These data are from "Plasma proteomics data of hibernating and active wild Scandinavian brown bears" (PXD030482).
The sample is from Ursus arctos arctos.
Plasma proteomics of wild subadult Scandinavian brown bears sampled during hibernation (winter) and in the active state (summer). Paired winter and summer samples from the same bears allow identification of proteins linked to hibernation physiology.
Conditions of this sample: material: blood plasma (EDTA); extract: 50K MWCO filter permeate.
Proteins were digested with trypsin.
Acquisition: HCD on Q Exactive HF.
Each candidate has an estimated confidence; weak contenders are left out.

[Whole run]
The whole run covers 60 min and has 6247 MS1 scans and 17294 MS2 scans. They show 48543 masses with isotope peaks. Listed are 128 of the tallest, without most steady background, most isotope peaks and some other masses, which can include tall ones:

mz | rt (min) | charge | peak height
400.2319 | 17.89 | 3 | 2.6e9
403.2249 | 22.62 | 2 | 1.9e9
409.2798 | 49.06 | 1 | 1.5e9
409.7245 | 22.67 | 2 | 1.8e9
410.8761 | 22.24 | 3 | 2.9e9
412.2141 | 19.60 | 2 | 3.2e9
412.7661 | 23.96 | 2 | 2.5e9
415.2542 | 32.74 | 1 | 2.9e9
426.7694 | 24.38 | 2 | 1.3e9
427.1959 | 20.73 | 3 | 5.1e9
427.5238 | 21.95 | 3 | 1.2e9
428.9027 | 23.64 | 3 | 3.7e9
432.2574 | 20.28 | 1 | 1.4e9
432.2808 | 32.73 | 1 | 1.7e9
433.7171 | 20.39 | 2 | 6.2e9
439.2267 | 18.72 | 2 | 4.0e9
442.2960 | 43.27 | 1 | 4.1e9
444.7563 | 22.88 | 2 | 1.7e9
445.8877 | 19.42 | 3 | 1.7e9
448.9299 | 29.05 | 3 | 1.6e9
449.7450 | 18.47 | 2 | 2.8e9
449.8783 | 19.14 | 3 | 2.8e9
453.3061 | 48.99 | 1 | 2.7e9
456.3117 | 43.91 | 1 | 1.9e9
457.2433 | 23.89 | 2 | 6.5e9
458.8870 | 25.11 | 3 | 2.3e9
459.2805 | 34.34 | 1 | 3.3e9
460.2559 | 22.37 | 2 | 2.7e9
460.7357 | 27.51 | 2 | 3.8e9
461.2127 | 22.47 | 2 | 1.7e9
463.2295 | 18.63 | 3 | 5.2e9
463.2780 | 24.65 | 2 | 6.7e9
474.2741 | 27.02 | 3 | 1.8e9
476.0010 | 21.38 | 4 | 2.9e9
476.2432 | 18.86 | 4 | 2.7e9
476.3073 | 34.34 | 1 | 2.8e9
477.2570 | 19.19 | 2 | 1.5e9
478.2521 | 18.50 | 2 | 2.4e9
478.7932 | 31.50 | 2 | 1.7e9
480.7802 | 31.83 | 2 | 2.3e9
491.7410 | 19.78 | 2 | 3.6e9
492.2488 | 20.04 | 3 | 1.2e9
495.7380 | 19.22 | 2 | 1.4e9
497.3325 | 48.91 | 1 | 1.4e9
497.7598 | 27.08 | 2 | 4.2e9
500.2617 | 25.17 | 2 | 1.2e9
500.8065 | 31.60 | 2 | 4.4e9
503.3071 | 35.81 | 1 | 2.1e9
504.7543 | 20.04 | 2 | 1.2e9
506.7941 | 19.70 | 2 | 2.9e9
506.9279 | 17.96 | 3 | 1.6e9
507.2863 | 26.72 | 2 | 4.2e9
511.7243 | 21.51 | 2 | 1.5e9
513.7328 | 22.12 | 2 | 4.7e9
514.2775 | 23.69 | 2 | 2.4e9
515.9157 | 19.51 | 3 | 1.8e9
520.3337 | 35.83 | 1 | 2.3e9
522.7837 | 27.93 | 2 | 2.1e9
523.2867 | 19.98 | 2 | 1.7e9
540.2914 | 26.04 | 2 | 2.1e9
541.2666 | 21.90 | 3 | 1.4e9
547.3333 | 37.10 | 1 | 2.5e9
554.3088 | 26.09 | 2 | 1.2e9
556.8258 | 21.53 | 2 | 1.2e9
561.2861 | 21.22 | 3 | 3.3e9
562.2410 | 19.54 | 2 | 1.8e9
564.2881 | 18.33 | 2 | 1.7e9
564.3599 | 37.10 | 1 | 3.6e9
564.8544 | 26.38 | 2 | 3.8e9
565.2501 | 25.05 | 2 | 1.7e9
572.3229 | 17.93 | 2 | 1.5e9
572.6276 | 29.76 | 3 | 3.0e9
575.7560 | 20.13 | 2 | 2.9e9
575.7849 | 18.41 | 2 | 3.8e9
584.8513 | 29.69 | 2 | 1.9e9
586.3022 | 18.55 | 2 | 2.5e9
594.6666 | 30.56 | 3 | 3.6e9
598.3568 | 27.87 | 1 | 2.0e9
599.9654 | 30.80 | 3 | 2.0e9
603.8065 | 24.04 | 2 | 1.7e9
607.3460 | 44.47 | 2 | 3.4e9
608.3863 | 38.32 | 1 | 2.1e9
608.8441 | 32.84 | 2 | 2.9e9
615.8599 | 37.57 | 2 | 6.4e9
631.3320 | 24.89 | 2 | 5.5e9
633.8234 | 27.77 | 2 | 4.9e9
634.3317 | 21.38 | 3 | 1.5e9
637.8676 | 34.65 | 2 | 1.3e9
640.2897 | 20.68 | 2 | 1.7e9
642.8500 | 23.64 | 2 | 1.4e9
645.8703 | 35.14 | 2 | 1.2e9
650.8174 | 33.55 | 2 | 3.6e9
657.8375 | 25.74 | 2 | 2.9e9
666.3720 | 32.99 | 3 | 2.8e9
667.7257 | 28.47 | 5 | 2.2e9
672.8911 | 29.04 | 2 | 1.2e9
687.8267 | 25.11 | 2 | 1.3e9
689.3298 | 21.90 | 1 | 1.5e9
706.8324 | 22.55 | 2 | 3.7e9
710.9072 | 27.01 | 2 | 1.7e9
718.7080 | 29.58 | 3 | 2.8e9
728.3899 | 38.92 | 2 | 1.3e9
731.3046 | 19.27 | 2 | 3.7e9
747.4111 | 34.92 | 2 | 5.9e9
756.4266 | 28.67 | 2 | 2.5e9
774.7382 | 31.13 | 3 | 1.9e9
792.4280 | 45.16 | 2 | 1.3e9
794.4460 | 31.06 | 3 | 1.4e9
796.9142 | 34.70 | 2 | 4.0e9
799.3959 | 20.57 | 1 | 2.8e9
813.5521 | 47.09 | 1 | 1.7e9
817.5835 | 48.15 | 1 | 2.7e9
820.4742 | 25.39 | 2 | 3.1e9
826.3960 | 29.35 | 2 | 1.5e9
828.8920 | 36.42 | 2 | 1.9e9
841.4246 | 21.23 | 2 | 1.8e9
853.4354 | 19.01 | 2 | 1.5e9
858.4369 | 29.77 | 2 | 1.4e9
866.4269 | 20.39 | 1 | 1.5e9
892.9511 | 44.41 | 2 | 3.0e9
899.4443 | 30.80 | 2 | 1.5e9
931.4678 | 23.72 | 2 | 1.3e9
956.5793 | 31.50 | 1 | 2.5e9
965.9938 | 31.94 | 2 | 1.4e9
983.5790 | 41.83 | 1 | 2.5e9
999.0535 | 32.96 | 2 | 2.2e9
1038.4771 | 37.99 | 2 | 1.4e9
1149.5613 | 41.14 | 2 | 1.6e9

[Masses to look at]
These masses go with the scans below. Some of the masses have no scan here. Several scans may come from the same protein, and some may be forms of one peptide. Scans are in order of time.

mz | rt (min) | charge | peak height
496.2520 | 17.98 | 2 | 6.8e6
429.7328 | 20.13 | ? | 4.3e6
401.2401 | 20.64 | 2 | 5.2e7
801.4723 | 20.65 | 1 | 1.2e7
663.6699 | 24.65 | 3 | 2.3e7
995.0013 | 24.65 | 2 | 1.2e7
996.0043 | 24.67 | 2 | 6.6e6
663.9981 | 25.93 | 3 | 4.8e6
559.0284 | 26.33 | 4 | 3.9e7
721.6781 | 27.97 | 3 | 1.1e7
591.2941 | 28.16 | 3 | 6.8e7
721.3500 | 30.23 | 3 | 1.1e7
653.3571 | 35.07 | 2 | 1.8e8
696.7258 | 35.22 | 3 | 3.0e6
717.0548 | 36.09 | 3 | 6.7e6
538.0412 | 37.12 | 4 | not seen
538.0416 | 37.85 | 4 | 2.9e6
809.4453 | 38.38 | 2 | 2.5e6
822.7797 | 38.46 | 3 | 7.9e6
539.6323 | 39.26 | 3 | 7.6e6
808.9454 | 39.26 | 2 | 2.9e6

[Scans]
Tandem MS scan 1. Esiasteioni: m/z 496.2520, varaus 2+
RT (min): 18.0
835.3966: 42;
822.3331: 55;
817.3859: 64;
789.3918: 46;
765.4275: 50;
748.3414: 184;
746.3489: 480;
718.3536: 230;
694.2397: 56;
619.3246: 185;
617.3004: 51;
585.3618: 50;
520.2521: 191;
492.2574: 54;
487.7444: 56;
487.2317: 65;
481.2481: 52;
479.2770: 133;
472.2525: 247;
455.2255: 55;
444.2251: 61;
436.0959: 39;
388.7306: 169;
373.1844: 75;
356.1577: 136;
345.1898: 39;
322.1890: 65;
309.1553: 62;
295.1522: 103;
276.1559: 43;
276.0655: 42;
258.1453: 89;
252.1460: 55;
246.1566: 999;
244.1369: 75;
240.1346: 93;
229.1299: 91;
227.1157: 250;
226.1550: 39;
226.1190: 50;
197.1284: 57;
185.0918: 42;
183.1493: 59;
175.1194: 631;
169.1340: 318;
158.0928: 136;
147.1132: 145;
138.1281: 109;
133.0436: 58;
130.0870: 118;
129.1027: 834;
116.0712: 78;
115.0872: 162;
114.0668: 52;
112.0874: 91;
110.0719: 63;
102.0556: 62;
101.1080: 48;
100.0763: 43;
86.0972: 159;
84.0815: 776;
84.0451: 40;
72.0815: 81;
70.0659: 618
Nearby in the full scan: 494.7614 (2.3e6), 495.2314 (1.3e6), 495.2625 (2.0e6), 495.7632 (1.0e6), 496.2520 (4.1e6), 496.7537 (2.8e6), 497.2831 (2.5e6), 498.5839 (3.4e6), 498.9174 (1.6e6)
What each peak is:
175.12 y1 +R
246.16 y2 +A
472.25 y4 +PE
619.32 y5 +F
373.18 b3 +SRE
520.25 b4 +F
617.30 b5 +P
309.16 b5^2+
746.35 b6 +E
817.39 b7 +A
158.09 y1-17
229.13 y2-17
455.23 y4-17
444.23 y7-17^2+
227.12 b2-17
356.16 b3-17
345.19 a3
492.26 a4
718.35 a6
789.39 a7
487.74 precursor-17^2+
70.07 imm. P
84.05 imm. E-18
102.06 imm. E
112.09 imm. R-17
Best match: SREFPEAR (confidence 99%)
From: Apolipoprotein B-100 (APOB, A0A8M1F8I6, Ursus maritimus)

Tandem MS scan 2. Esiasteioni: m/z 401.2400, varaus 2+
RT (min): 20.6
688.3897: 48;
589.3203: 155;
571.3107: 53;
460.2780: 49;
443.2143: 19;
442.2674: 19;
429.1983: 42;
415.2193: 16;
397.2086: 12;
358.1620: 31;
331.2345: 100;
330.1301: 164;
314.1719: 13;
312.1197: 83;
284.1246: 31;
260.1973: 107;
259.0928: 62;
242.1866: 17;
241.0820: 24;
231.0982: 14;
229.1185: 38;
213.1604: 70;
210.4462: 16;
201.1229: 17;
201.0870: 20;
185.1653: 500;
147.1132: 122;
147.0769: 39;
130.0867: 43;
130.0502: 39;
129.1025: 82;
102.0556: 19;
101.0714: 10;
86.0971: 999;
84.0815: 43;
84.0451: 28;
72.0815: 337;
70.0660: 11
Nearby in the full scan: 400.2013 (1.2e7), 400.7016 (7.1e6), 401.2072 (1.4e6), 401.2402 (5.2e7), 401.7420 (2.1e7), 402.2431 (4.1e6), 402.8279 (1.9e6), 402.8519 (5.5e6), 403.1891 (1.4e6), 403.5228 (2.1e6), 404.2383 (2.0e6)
What each peak is:
147.11 y1 +K
260.20 y2 +L
331.23 y3 +A
460.28 y4 +E
589.32 y5 +E
688.39 y6 +V
213.16 b2 +LV
129.10 y1-18
130.09 y1-17
242.19 y2-18
442.27 y4-18
571.31 y5-18
185.17 a2
201.09 int. EA
201.12 int. VE-28
229.12 int. VE
231.10 int. EE-28
241.08 int. EE-18
259.09 int. EE
312.12 int. EEA-18
314.17 int. EAL
330.13 int. EEA
358.16 int. VEE
429.20 int. VEEA
443.21 int. EEAL
72.08 imm. V
84.05 imm. E-18
84.08 imm. K-17
86.10 imm. L/I
102.06 imm. E
Best match: LVEEALK (confidence 99%)
From: Apolipoprotein B-100 (APOB, A0A8M1F8I6, Ursus maritimus)

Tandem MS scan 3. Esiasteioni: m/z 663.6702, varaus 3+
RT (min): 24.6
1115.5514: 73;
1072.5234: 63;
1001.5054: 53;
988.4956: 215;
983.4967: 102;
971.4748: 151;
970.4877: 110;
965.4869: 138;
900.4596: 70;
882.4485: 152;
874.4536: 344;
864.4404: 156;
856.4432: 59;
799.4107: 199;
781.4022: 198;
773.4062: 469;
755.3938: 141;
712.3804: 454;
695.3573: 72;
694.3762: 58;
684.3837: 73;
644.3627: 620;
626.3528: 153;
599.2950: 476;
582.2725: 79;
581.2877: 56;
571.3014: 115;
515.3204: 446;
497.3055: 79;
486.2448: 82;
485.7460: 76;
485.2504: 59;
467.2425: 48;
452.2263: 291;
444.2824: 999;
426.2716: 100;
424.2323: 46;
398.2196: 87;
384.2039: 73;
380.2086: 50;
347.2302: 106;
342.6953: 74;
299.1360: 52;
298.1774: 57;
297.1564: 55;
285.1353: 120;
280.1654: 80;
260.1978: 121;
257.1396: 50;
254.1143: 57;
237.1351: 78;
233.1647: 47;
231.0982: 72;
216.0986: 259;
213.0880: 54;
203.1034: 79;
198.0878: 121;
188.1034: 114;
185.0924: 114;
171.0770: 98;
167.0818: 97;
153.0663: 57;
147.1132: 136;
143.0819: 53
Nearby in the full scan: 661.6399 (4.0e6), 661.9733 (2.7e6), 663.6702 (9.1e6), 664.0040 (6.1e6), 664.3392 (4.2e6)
What each peak is:
147.11 y1 +K
260.20 y2 +L
347.23 y3 +S
444.28 y4 +P
515.32 y5 +A
644.36 y6 +E
773.41 y7 +E
874.45 y8 +T
988.50 y9 +N
216.10 b2 +NT
452.23 b4 +VH
599.30 b5 +F
712.38 b6 +I
799.41 b7 +S
900.46 b8 +T
1001.51 b9 +T
1115.55 b10 +N
426.27 y4-18
497.31 y5-18
626.35 y6-18
755.39 y7-18
856.44 y8-18
970.49 y9-18
971.47 y9-17
485.75 y9-18^2+
1072.52 y10-17
198.09 b2-18
297.16 b3-18
581.29 b5-18
582.27 b5-17
695.36 b6-17
781.40 b7-18
882.45 b8-18
983.50 b9-18
188.10 a2
424.23 a4
571.30 a5
684.38 a6
167.08 int. PS-18
185.09 int. PS
203.10 int. TT
213.09 int. TE-18
231.10 int. TE
237.14 int. VH
257.14 int. HF-28
280.17 int. PSL-18
285.14 int. HF
298.18 int. PSL
384.20 int. VHF
398.22 int. HFI
485.25 int. TVHF
486.24 y9-18^2+ 13C
Best match: NTVHFISTTNTEEAPSLK (confidence 99%)
From: Apolipoprotein B-100 (APOB, A0A8M1F8I6, Ursus maritimus)

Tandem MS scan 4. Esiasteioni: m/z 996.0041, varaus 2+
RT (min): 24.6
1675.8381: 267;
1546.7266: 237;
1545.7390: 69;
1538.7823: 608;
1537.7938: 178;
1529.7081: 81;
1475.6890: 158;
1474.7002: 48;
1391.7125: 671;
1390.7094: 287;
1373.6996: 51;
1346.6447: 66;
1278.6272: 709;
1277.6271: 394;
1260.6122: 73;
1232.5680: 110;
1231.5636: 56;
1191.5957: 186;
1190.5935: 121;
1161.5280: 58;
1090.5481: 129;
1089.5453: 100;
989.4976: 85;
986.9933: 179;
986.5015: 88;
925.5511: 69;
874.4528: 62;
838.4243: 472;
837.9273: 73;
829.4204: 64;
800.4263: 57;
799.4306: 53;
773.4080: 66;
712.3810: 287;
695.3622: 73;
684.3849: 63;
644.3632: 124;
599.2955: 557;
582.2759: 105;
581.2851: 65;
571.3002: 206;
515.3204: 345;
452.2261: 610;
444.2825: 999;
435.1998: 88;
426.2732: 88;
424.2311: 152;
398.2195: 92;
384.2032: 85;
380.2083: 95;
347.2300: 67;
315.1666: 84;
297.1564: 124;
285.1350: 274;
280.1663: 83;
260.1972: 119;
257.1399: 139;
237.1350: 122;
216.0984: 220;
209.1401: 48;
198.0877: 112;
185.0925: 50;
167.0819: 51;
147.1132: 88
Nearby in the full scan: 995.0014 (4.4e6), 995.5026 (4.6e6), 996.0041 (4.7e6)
What each peak is:
147.11 y1 +K
260.20 y2 +L
347.23 y3 +S
444.28 y4 +P
515.32 y5 +A
644.36 y6 +E
773.41 y7 +E
874.45 y8 +T
1089.55 y10 +TN
1190.59 y11 +T
1277.63 y12 +S
1390.71 y13 +I
837.93 y15^2+ +HF
216.10 b2 +NT
315.17 b3 +V
452.23 b4 +H
599.30 b5 +F
712.38 b6 +I
426.27 y4-18
198.09 b2-18
297.16 b3-18
435.20 b4-17
581.29 b5-18
424.23 a4
571.30 a5
684.38 a6
167.08 int. PS-18
185.09 int. PS
209.14 int. VH-28
237.14 int. VH
257.14 int. HF-28
285.14 int. HF
384.20 int. VHF
398.22 int. HFI
838.42 y15^2+ 13C
1090.55 y10 13C
1191.60 y11 13C
1278.63 y12 13C
1391.71 y13 13C
Best match: NTVHFISTTNTEEAPSLK at M+2 (confidence 98%)
From: Apolipoprotein B-100 (APOB, A0A8M1F8I6, Ursus maritimus)

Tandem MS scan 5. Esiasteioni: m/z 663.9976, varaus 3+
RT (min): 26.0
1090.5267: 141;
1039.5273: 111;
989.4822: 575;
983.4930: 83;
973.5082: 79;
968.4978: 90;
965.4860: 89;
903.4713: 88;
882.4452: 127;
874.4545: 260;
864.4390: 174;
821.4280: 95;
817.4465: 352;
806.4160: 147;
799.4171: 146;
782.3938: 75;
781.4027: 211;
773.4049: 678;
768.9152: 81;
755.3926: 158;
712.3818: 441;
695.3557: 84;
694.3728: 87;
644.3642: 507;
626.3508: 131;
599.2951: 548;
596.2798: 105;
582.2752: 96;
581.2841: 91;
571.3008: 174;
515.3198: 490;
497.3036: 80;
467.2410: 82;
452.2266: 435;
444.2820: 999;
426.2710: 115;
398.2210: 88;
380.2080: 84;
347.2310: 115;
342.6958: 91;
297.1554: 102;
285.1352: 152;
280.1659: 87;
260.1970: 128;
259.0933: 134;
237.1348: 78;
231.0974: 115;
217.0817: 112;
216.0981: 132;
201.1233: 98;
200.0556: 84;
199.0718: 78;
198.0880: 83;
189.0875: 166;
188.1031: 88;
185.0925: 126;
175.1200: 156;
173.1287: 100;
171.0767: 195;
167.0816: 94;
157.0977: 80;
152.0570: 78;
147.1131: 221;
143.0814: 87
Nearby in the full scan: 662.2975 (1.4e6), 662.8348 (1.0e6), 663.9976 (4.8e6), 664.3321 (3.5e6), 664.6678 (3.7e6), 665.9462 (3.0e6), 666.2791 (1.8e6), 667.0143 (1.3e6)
Compared with scan 3, this peptide measures about 0.98 Da heavier. The peaks in common include that scan's y1, y2, y3, y4, y5, y6, y7 and y8. Shifted by that mass: scan 3's y9 to 989.48.
What each peak is:
147.11 y1 +K
260.20 y2 +L
347.23 y3 +S
444.28 y4 +P
515.32 y5 +A
644.36 y6 +E
773.40 y7 +E
874.45 y8 +T
989.48 y9 +N(+0.98)
1090.53 y10 +T
216.10 b2 +NT
452.23 b4 +VH
599.30 b5 +F
712.38 b6 +I
799.42 b7 +S
426.27 y4-18
626.35 y6-18
755.39 y7-18
198.09 b2-18
199.07 b2-17
297.16 b3-18
581.28 b5-18
694.37 b6-18
695.36 b6-17
781.40 b7-18
882.45 b8-18
983.49 b9-18
188.10 a2
571.30 a5
157.10 int. PS-28
167.08 int. PS-18
171.08 int. ST-18
173.13 int. TV-28
185.09 int. PS
189.09 int. ST
201.12 int. TV
217.08 int. TN(+0.98)
231.10 int. TE
237.13 int. VH
259.09 int. EE
285.14 int. HF
398.22 int. HFI
Best match: NTVHFISTTN(+0.98)TEEAPSLK (confidence 99%)
From: Apolipoprotein B-100 (APOB, A0A8M1F8I6, Ursus maritimus)

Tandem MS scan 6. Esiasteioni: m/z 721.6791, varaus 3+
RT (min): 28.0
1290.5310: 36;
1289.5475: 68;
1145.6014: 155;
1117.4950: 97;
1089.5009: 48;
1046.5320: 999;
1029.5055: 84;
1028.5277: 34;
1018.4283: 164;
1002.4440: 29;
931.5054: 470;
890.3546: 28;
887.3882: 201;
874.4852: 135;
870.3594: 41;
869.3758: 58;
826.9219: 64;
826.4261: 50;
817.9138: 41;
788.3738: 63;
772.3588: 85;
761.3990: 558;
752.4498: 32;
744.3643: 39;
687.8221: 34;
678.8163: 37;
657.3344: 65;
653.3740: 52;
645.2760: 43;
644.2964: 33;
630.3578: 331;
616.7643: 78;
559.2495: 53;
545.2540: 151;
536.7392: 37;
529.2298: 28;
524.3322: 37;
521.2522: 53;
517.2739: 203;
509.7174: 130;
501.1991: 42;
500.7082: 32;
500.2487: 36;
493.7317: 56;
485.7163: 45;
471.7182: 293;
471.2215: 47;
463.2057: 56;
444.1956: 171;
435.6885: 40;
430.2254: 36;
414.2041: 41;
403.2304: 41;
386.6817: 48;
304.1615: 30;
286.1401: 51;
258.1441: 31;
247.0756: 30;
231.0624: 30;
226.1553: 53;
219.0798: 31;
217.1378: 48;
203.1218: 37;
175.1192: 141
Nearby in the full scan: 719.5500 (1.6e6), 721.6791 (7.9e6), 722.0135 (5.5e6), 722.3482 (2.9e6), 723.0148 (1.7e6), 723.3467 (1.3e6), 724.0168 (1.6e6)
What each peak is:
175.12 y1 +R
304.16 y2 +E
403.23 y3 +V
517.27 y4 +N
630.36 y5 +L
761.40 y6 +M
874.49 y7 +I
931.51 y8 +G
1046.53 y9 +N(+0.98)
1145.60 y10 +V
231.06 b2 +DD
644.30 b5 +KRE
772.36 b6 +Q
386.68 b6^2+
887.39 b7 +D
444.20 b7^2+
1018.43 b8 +M
509.72 b8^2+
1117.50 b9 +V
559.25 b9^2+
616.76 b10^2+ +N(+0.98)
1289.55 b11 +G
645.28 b11^2+
500.25 y4-17
1028.53 y9-18
1029.51 y9-17
687.82 y12-17^2+
869.38 b7-18
870.36 b7-17
435.69 b7-17^2+
500.71 b8-18^2+
501.20 b8-17^2+
744.36 a6
1089.50 a9
219.08 int. DM-28
247.08 int. DM
286.14 int. N(+0.98)GI
Best match: DDKREQDMVN(+0.98)GIMLNVER (confidence 99%)
From: Apolipoprotein B-100 (APOB, A0A8M1F8I6, Ursus maritimus)

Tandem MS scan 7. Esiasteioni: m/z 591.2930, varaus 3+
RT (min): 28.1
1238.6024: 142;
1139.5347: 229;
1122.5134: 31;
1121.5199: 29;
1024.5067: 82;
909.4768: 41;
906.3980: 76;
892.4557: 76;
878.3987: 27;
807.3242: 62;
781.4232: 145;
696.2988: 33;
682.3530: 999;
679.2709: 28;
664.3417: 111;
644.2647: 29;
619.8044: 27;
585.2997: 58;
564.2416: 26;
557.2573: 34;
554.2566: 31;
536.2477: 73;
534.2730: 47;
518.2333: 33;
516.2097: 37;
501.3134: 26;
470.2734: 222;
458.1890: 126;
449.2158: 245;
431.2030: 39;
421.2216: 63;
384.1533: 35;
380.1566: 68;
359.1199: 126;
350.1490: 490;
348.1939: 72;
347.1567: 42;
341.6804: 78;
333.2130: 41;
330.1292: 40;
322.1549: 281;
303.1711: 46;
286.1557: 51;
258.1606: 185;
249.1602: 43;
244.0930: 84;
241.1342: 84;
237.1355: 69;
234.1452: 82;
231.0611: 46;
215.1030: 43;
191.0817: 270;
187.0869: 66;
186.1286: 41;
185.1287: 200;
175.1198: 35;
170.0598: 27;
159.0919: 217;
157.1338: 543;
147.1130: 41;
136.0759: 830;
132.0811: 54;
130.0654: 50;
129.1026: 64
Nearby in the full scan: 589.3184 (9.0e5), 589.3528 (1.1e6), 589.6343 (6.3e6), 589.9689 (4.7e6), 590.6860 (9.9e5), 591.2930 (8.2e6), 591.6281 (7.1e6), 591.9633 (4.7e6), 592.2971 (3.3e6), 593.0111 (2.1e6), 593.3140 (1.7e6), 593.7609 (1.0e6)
What each peak is:
147.11 y1 +K
234.15 y2 +S
333.21 y3 +V
470.27 y4 +H
585.30 y5 +D
682.35 y6 +P
341.68 y6^2+
781.42 y7 +V
909.48 y8 +Q
1024.51 y9 +D
1139.53 y10 +D
1238.60 y11 +V
619.80 y11^2+
185.13 b2 +AL
348.19 b3 +Y
534.27 b4 +W
129.10 y1-18
664.34 y6-18
892.46 y8-17
1121.52 y10-18
1122.51 y10-17
157.13 a2
215.10 int. VD
231.06 int. DD
237.14 int. HV
244.09 int. DQ
258.16 int. WV-28
286.16 int. WV
322.15 int. YW-28
330.13 int. VDD
350.15 int. YW
359.12 int. DDQ
449.22 int. YWV
458.19 int. VDDQ
516.21 int. WVDD
536.25 int. PDHVS
136.08 imm. Y
159.09 imm. W
Best match: ALYWVDDQVPDHVSK (confidence 99%)
From: Apolipoprotein B-100 (APOB, A0A8M1F8I6, Ursus maritimus)

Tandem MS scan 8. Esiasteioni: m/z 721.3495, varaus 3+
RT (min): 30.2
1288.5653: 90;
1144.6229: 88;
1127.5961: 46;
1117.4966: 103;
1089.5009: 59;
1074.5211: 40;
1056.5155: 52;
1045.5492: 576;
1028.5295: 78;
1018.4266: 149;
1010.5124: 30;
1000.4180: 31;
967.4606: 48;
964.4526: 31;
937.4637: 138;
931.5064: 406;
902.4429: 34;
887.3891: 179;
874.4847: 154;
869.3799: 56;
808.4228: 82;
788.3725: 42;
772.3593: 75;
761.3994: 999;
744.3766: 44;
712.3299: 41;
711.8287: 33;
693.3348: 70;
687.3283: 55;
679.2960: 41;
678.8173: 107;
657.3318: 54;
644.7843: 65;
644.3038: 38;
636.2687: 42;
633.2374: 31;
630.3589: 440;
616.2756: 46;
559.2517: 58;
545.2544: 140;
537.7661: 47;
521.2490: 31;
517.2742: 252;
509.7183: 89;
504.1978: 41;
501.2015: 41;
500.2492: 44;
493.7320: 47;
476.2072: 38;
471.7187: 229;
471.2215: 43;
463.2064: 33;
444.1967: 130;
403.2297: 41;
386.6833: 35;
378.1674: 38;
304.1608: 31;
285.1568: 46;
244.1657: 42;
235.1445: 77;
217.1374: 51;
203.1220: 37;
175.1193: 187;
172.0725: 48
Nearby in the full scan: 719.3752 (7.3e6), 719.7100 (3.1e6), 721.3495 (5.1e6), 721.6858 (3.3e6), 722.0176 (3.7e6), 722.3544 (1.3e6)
Against scan 6, the neutral mass is about 0.99 Da lighter. The peaks in common include scan 6's y1, y2, y3, y4, y5, y6, y7 and y8. Moved by the same mass, divided by the ion's charge: that scan's b10^2+ to 616.28, b11 to 1288.57, b11^2+ to 644.78, y9 to 1045.55, y10 to 1144.62.
What each peak is:
175.12 y1 +R
304.16 y2 +E
403.23 y3 +V
517.27 y4 +N
630.36 y5 +L
761.40 y6 +M
874.48 y7 +I
931.51 y8 +G
1045.55 y9 +N
1144.62 y10 +V
902.44 y15^2+
644.30 b5
772.36 b6 +Q
386.68 b6^2+
887.39 b7 +D
444.20 b7^2+
1018.43 b8 +M
509.72 b8^2+
1117.50 b9 +V
559.25 b9^2+
616.28 b10^2+ +N
1288.57 b11 +G
644.78 b11^2+
500.25 y4-17
744.38 y6-17
1028.53 y9-17
1127.60 y10-17
687.33 y12-17^2+
378.17 b6-17^2+
869.38 b7-18
1000.42 b8-18
501.20 b8-17^2+
636.27 b11-17^2+
1089.50 a9
172.07 int. NG
285.16 int. NGI
Best match: DDKREQDMVNGIMLNVER (confidence 99%)
From: Apolipoprotein B-100 (APOB, A0A8M1F8I6, Ursus maritimus)

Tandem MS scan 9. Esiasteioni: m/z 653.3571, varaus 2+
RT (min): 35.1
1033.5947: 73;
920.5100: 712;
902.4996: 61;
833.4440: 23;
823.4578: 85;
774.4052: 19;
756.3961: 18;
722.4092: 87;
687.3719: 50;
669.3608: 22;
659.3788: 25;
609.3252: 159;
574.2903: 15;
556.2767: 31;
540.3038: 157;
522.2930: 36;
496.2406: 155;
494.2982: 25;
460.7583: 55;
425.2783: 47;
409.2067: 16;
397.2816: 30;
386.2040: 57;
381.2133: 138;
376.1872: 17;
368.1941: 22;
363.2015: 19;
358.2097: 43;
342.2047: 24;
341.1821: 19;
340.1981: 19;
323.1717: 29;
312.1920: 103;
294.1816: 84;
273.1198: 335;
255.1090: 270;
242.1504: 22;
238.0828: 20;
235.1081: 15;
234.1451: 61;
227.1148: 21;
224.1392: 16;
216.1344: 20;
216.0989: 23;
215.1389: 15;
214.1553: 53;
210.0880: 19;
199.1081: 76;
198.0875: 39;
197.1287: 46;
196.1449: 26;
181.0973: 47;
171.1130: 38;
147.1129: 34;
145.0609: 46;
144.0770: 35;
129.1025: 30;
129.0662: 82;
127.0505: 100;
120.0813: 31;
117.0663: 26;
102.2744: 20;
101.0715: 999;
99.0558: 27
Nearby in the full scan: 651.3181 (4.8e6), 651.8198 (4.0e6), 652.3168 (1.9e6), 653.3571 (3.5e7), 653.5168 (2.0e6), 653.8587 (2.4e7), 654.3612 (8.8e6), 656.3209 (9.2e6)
What each peak is:
147.11 y1 +K
234.15 y2 +S
381.21 y3 +F
496.24 y4 +D
609.33 y5 +L
722.41 y6 +I
823.46 y7 +T
920.51 y8 +P
460.76 y8^2+
1033.59 y9 +L
145.06 b2 +GS
273.12 b3 +Q
386.20 b4 +L
129.10 y1-18
216.13 y2-18
363.20 y3-18
902.50 y8-18
127.05 b2-18
255.11 b3-18
368.19 b4-18
117.07 a2
358.21 a4
171.11 int. PT-28
181.10 int. PT-18
197.13 int. TI-18
198.09 int. SQ-18
199.11 int. PT
214.16 int. QL-28
215.14 int. TI
216.10 int. SQ
235.11 int. FS
242.15 int. QL
294.18 int. LPT-18
312.19 int. LPT
342.20 int. ILD
376.19 int. LDF
425.28 int. LPTI
540.30 int. PTILD
687.37 int. PTILDF
101.07 imm. Q
120.08 imm. F
Best match: GSQLPTILDFSK (confidence 99%)
From: Apolipoprotein B-100 (APOB, A0A8M1F8I6, Ursus maritimus)

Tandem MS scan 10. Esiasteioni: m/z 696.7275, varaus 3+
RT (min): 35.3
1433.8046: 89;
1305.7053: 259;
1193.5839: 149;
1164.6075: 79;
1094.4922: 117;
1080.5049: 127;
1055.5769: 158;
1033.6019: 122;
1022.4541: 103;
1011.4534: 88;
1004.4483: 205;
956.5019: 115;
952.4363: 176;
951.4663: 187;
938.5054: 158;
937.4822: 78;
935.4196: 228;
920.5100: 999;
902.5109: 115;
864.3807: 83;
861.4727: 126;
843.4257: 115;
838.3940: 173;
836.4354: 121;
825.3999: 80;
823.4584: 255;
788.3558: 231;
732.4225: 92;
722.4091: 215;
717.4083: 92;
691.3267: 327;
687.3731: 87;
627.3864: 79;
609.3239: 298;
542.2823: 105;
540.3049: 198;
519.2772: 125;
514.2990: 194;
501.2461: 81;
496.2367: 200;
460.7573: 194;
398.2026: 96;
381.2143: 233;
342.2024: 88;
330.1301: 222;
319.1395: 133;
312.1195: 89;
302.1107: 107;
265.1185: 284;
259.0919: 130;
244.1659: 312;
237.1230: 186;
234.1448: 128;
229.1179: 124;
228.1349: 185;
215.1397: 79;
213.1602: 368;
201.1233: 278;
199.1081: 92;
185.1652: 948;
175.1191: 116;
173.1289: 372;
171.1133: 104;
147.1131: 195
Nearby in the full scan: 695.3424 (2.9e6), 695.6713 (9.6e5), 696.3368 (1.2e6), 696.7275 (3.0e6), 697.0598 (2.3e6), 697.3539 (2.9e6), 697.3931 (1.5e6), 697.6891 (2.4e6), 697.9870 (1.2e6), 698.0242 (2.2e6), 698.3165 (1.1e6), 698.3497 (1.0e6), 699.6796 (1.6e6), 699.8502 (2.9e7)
Against scan 9, this peptide measures about 782.46 Da heavier. The peaks in common include scan 9's y3, y4, y5, y6, y7, y8, y8^2+ and y9. Moved by the same mass: scan 9's b3 to 1055.58 (b10 here).
What each peak is:
147.11 y1 +K
234.14 y2 +S
381.21 y3 +F
496.24 y4 +D
609.32 y5 +L
722.41 y6 +I
823.46 y7 +T
920.51 y8 +P
460.76 y8^2+
1033.60 y9 +L
1305.71 y12 +GSQ
1433.80 y13 +K
717.41 y13^2+
938.51 y17^2+
213.16 b2 +LV
342.20 b3 +E
542.28 b5 +EA
1055.58 b10
185.17 a2
171.11 int. PT-28
199.11 int. PT
215.14 int. TI
229.12 int. VE
259.09 int. EE
312.12 int. EEA-18
330.13 int. EEA
540.30 int. PTILD
687.37 int. PTILDF
Best match: LVEEALKGSQLPTILDFSK (confidence 99%)
From: Apolipoprotein B-100 (APOB, A0A8M1F8I6, Ursus maritimus)
Looks chimeric with: SLYHSEAFSINFGDTEAAK (3+, m/z 696.33): b2 201.12, b4 501.25, y5 519.28, y7 691.33, b7 788.36, y8 838.39, y9 952.44, b9 1022.45

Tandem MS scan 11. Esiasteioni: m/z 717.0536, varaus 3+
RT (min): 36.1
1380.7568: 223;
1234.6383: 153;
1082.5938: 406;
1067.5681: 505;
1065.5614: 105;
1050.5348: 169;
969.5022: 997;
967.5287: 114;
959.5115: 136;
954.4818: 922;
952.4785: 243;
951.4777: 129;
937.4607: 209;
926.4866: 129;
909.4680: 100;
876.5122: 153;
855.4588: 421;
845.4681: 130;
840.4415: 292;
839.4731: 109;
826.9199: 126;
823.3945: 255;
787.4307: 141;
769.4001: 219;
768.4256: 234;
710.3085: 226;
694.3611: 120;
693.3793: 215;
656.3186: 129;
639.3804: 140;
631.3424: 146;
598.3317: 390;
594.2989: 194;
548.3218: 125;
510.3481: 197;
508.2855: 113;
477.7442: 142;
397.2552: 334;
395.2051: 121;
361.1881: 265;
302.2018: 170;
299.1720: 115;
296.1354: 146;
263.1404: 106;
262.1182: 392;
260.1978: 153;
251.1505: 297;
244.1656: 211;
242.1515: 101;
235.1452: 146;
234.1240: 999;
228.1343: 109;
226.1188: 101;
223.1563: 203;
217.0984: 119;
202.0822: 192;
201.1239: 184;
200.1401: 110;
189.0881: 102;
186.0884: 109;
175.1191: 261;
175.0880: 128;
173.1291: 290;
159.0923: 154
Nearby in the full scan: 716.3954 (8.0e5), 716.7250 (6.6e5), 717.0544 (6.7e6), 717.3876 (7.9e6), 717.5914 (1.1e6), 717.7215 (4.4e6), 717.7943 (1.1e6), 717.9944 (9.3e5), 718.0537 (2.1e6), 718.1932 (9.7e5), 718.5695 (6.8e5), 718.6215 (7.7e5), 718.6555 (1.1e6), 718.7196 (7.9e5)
What each peak is:
260.20 y2 +IK
397.26 y3 +H
510.35 y4 +L
639.38 y5 +E
768.43 y6 +E
855.46 y7 +S
969.50 y8 +N
1082.59 y9 +L
598.33 y10^2+ +I
1380.76 y12 +AN
262.12 b2 +NF
361.19 b3 +V
656.32 b6 +ASH
769.40 b7 +I
840.44 b8 +A
954.48 b9 +N
477.74 b9^2+
1067.57 b10 +I
951.48 y8-18
952.48 y8-17
1065.56 y9-17
937.46 b9-17
1050.53 b10-17
234.12 a2
926.49 a9
186.09 int. AN
200.14 int. NI-28
202.08 int. NS
223.16 int. HI-28
228.13 int. NI
251.15 int. HI
296.14 int. ASH
299.17 int. IAN
395.21 int. VASH
Best match: NFVASHIANILNSEELHIK (confidence 99%)
From: Apolipoprotein B-100 (APOB, A0A8M1F8I6, Ursus maritimus)

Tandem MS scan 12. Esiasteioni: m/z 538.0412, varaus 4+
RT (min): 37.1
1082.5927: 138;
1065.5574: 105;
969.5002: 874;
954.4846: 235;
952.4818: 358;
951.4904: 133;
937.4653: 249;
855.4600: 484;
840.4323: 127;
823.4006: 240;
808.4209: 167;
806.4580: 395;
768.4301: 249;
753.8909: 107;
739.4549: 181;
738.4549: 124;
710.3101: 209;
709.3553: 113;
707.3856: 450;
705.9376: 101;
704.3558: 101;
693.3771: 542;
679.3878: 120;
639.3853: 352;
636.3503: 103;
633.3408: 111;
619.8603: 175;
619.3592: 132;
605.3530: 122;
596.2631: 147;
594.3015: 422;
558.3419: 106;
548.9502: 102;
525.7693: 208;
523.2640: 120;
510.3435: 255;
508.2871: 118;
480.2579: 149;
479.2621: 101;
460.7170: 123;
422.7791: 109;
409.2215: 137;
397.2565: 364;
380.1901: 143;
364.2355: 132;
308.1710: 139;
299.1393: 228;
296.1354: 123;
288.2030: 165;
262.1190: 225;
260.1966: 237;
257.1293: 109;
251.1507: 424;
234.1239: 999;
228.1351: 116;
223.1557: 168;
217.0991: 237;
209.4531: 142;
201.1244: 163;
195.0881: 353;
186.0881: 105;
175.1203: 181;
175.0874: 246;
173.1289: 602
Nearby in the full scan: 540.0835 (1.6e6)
Same neutral mass as scan 11, in a different charge state. The peaks in common include scan 11's y2, y3, y4, y5, y6, y7, y8 and y9.
What each peak is:
260.20 y2 +IK
397.26 y3 +H
510.34 y4 +L
639.39 y5 +E
768.43 y6 +E
855.46 y7 +S
969.50 y8 +N
1082.59 y9 +L
262.12 b2 +NF
840.43 b8
954.48 b9 +N
951.49 y8-18
952.48 y8-17
1065.56 y9-17
823.40 b8-17
937.47 b9-17
525.77 b10-17^2+
234.12 a2
186.09 int. AN
223.16 int. HI-28
228.14 int. NI
251.15 int. HI
296.14 int. ASH
364.24 int. LHI
409.22 int. ASHI
Best match: NFVASHIANILNSEELHIK (confidence 99%)
From: Apolipoprotein B-100 (APOB, A0A8M1F8I6, Ursus maritimus)

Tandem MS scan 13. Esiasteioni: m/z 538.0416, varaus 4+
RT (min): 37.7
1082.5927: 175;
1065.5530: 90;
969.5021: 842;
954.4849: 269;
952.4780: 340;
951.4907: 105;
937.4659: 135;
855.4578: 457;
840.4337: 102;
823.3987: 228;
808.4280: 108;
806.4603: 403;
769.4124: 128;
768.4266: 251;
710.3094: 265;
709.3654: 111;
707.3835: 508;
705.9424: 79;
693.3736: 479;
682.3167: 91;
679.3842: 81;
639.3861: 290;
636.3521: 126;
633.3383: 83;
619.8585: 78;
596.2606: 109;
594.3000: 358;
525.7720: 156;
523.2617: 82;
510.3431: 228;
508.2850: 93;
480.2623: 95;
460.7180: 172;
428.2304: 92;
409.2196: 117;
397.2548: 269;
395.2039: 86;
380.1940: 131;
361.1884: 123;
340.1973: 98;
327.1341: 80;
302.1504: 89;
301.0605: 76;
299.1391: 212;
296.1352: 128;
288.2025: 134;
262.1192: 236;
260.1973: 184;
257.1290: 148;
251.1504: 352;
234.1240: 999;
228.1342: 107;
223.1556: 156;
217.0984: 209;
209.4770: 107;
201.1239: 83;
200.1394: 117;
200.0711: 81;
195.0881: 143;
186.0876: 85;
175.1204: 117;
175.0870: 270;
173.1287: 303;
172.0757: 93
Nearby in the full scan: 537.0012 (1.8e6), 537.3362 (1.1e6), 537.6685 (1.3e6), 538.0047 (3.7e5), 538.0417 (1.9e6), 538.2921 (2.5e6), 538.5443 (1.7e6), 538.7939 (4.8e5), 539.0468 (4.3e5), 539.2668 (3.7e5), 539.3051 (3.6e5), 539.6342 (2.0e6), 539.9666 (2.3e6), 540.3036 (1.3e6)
The same precursor as scan 12. Shared peaks include that scan's y2, y3, y4, y5, y6, y7, y8 and y9.
What each peak is:
260.20 y2 +IK
397.25 y3 +H
510.34 y4 +L
639.39 y5 +E
768.43 y6 +E
855.46 y7 +S
428.23 y7^2+
969.50 y8 +N
1082.59 y9 +L
262.12 b2 +NF
361.19 b3 +V
769.41 b7
840.43 b8 +A
954.48 b9 +N
951.49 y8-18
952.48 y8-17
1065.55 y9-17
823.40 b8-17
937.47 b9-17
525.77 b10-17^2+
234.12 a2
186.09 int. AN
200.14 int. NI-28
223.16 int. HI-28
228.13 int. NI
251.15 int. HI
296.14 int. ASH
380.19 int. ELH
395.20 int. VASH
409.22 int. ASHI
Best match: NFVASHIANILNSEELHIK (confidence 99%)
From: Apolipoprotein B-100 (APOB, A0A8M1F8I6, Ursus maritimus)

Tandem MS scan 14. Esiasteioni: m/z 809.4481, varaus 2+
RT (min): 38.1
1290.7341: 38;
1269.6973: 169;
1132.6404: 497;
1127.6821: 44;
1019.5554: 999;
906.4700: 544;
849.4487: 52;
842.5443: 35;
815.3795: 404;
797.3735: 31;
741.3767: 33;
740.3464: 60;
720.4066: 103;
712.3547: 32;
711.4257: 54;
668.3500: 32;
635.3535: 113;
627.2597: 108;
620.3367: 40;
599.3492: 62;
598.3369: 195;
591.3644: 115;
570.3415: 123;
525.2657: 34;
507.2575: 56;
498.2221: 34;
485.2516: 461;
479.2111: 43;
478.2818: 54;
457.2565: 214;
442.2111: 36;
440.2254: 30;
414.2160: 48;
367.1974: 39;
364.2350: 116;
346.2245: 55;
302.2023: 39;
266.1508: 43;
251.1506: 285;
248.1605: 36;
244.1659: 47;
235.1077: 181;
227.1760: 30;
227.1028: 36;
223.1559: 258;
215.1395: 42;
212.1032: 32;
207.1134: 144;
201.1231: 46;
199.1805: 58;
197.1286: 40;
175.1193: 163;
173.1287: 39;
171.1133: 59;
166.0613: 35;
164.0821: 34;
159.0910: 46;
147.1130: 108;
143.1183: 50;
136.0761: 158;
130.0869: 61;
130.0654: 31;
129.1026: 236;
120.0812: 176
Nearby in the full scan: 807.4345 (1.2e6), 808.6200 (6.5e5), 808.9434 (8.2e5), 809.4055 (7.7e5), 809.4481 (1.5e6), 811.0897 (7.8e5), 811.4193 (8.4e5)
What each peak is:
175.12 y1 +R
478.28 y4 +GFV
591.36 y5 +L
720.41 y6 +E
849.45 y7 +E
906.47 y8 +G
1019.56 y9 +L
1132.64 y10 +I
1269.70 y11 +H
635.35 y11^2+
235.11 b2 +AY
485.25 b4 +LH
598.34 b5 +I
711.43 b6 +L
207.11 a2
457.26 a4
570.34 a5
143.12 int. LG-28
171.11 int. LG
199.18 int. IL-28
223.16 int. LH-28
227.18 int. IL
251.15 int. LH
364.24 int. LHI
414.22 int. YLH
120.08 imm. F
136.08 imm. Y
Best match: AYLHILGEELGFVR at M+1 (confidence 99%)
From: Apolipoprotein B-100 (APOB, A0A8M1F8I6, Ursus maritimus)

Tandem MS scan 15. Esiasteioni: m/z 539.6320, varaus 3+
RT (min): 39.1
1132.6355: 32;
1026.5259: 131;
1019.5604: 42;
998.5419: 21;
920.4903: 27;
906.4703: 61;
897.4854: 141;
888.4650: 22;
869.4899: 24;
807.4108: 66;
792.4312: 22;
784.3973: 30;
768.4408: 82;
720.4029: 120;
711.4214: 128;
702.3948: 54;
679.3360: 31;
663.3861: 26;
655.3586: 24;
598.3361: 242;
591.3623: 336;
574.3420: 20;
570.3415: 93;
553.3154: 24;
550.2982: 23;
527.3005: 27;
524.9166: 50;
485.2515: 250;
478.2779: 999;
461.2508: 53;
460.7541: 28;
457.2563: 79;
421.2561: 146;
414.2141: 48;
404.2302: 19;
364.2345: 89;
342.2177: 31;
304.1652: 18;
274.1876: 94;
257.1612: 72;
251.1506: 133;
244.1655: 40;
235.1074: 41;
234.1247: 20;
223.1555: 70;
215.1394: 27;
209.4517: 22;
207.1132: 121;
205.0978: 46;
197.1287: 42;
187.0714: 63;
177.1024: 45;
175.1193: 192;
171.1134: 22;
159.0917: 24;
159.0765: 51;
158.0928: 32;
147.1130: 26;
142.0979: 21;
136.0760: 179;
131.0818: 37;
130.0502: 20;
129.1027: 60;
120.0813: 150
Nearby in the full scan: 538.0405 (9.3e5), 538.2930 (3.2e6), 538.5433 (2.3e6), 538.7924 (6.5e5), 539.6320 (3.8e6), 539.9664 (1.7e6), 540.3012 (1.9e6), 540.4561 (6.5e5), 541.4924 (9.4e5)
What each peak is:
175.12 y1 +R
274.19 y2 +V
421.26 y3 +F
478.28 y4 +G
591.36 y5 +L
720.40 y6 +E
906.47 y8 +GE
1019.56 y9 +L
1132.64 y10 +I
235.11 b2 +AY
485.25 b4 +LH
598.34 b5 +I
711.42 b6 +L
768.44 b7 +G
897.49 b8 +E
1026.53 b9 +E
158.09 y1-17
257.16 y2-17
404.23 y3-17
461.25 y4-17
702.39 y6-18
888.47 y8-18
234.12 b4-18^2+
207.11 a2
457.26 a4
570.34 a5
869.49 a8
159.08 int. GE-28
171.11 int. LG
177.10 int. GF-28
187.07 int. GE
205.10 int. GF
223.16 int. LH-28
251.15 int. LH
304.17 int. GFV
364.23 int. LHI
414.21 int. YLH
527.30 int. YLHI
120.08 imm. F
136.08 imm. Y
Best match: AYLHILGEELGFVR (confidence 99%)
From: Apolipoprotein B-100 (APOB, A0A8M1F8I6, Ursus maritimus)

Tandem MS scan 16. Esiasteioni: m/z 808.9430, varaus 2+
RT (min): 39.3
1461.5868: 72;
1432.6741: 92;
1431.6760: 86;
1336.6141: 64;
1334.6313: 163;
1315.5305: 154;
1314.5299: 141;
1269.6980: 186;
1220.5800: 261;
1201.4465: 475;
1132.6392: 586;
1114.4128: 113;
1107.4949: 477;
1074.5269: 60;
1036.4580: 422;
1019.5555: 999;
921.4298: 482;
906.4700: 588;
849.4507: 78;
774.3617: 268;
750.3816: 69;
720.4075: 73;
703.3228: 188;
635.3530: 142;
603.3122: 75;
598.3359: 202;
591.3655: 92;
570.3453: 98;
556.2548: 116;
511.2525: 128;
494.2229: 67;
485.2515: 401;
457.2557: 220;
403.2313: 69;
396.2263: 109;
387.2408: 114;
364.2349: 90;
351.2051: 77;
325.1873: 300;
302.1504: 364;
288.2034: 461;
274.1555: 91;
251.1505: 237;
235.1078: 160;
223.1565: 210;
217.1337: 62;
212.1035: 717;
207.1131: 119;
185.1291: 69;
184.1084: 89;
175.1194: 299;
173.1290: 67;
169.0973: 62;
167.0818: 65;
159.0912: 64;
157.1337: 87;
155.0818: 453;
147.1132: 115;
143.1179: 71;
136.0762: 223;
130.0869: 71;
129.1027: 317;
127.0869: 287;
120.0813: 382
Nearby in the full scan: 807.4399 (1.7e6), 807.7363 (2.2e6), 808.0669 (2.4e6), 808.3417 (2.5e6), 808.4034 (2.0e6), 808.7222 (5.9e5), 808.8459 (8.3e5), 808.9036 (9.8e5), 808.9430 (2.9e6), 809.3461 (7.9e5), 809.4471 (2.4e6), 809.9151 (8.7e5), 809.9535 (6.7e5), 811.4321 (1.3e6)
The same neutral mass as scan 15, at another charge and at about the same time. Shared peaks include that scan's b4, b5, y1, y5, y6, y8, y9 and y10.
What each peak is:
175.12 y1 +R
591.37 y5
720.41 y6 +E
849.45 y7 +E
906.47 y8 +G
1019.56 y9 +L
1132.64 y10 +I
1269.70 y11 +H
635.35 y11^2+
235.11 b2 +AY
485.25 b4 +LH
598.34 b5 +I
207.11 a2
457.26 a4
570.35 a5
364.23 int. LHI
120.08 imm. F
136.08 imm. Y
Best match: AYLHILGEELGFVR (confidence 99%)
From: Apolipoprotein B-100 (APOB, A0A8M1F8I6, Ursus maritimus)
Looks chimeric with: IAPNLADFAFSMYR (2+, m/z 808.40): b2 185.13, b4 396.23, y4 556.25, y5 703.32, y6 774.36, y7 921.43, y8 1036.46, y9 1107.49, y10 1220.58, y11 1334.63, y12 1431.68

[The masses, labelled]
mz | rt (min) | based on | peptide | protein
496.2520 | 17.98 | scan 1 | SREFPEAR | APOB
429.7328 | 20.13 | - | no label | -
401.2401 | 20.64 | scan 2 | LVEEALK | APOB
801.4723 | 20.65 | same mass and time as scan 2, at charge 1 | LVEEALK | APOB
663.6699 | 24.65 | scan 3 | NTVHFISTTNTEEAPSLK | APOB
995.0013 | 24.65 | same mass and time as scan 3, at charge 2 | NTVHFISTTNTEEAPSLK | APOB
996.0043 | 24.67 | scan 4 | NTVHFISTTNTEEAPSLK at M+2 | APOB
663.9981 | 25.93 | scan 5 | NTVHFISTTN(+0.98)TEEAPSLK | APOB
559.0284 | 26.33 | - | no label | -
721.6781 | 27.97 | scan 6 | DDKREQDMVN(+0.98)GIMLNVER | APOB
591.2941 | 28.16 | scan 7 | ALYWVDDQVPDHVSK | APOB
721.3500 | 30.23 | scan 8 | DDKREQDMVNGIMLNVER | APOB
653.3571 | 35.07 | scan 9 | GSQLPTILDFSK | APOB
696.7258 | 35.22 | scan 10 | LVEEALKGSQLPTILDFSK | APOB
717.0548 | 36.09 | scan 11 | NFVASHIANILNSEELHIK | APOB
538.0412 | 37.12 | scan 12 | NFVASHIANILNSEELHIK | APOB
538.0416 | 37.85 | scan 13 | NFVASHIANILNSEELHIK | APOB
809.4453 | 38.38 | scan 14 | AYLHILGEELGFVR at M+1 | APOB
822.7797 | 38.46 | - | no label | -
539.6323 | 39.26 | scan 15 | AYLHILGEELGFVR | APOB
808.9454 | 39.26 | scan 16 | AYLHILGEELGFVR | APOB

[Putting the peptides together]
- Scans 1, 2, 3, 4, 5, 6, 7, 8, 9, 10, 11, 12, 13, 14, 15 and 16: 9 peptides of Apolipoprotein B-100 (APOB, A0A8M1F8I6, Ursus maritimus). These scans cover residues 584-602, 607-625, 711-725, 736-753, 760-781 and 933-950 of its 4441 residues.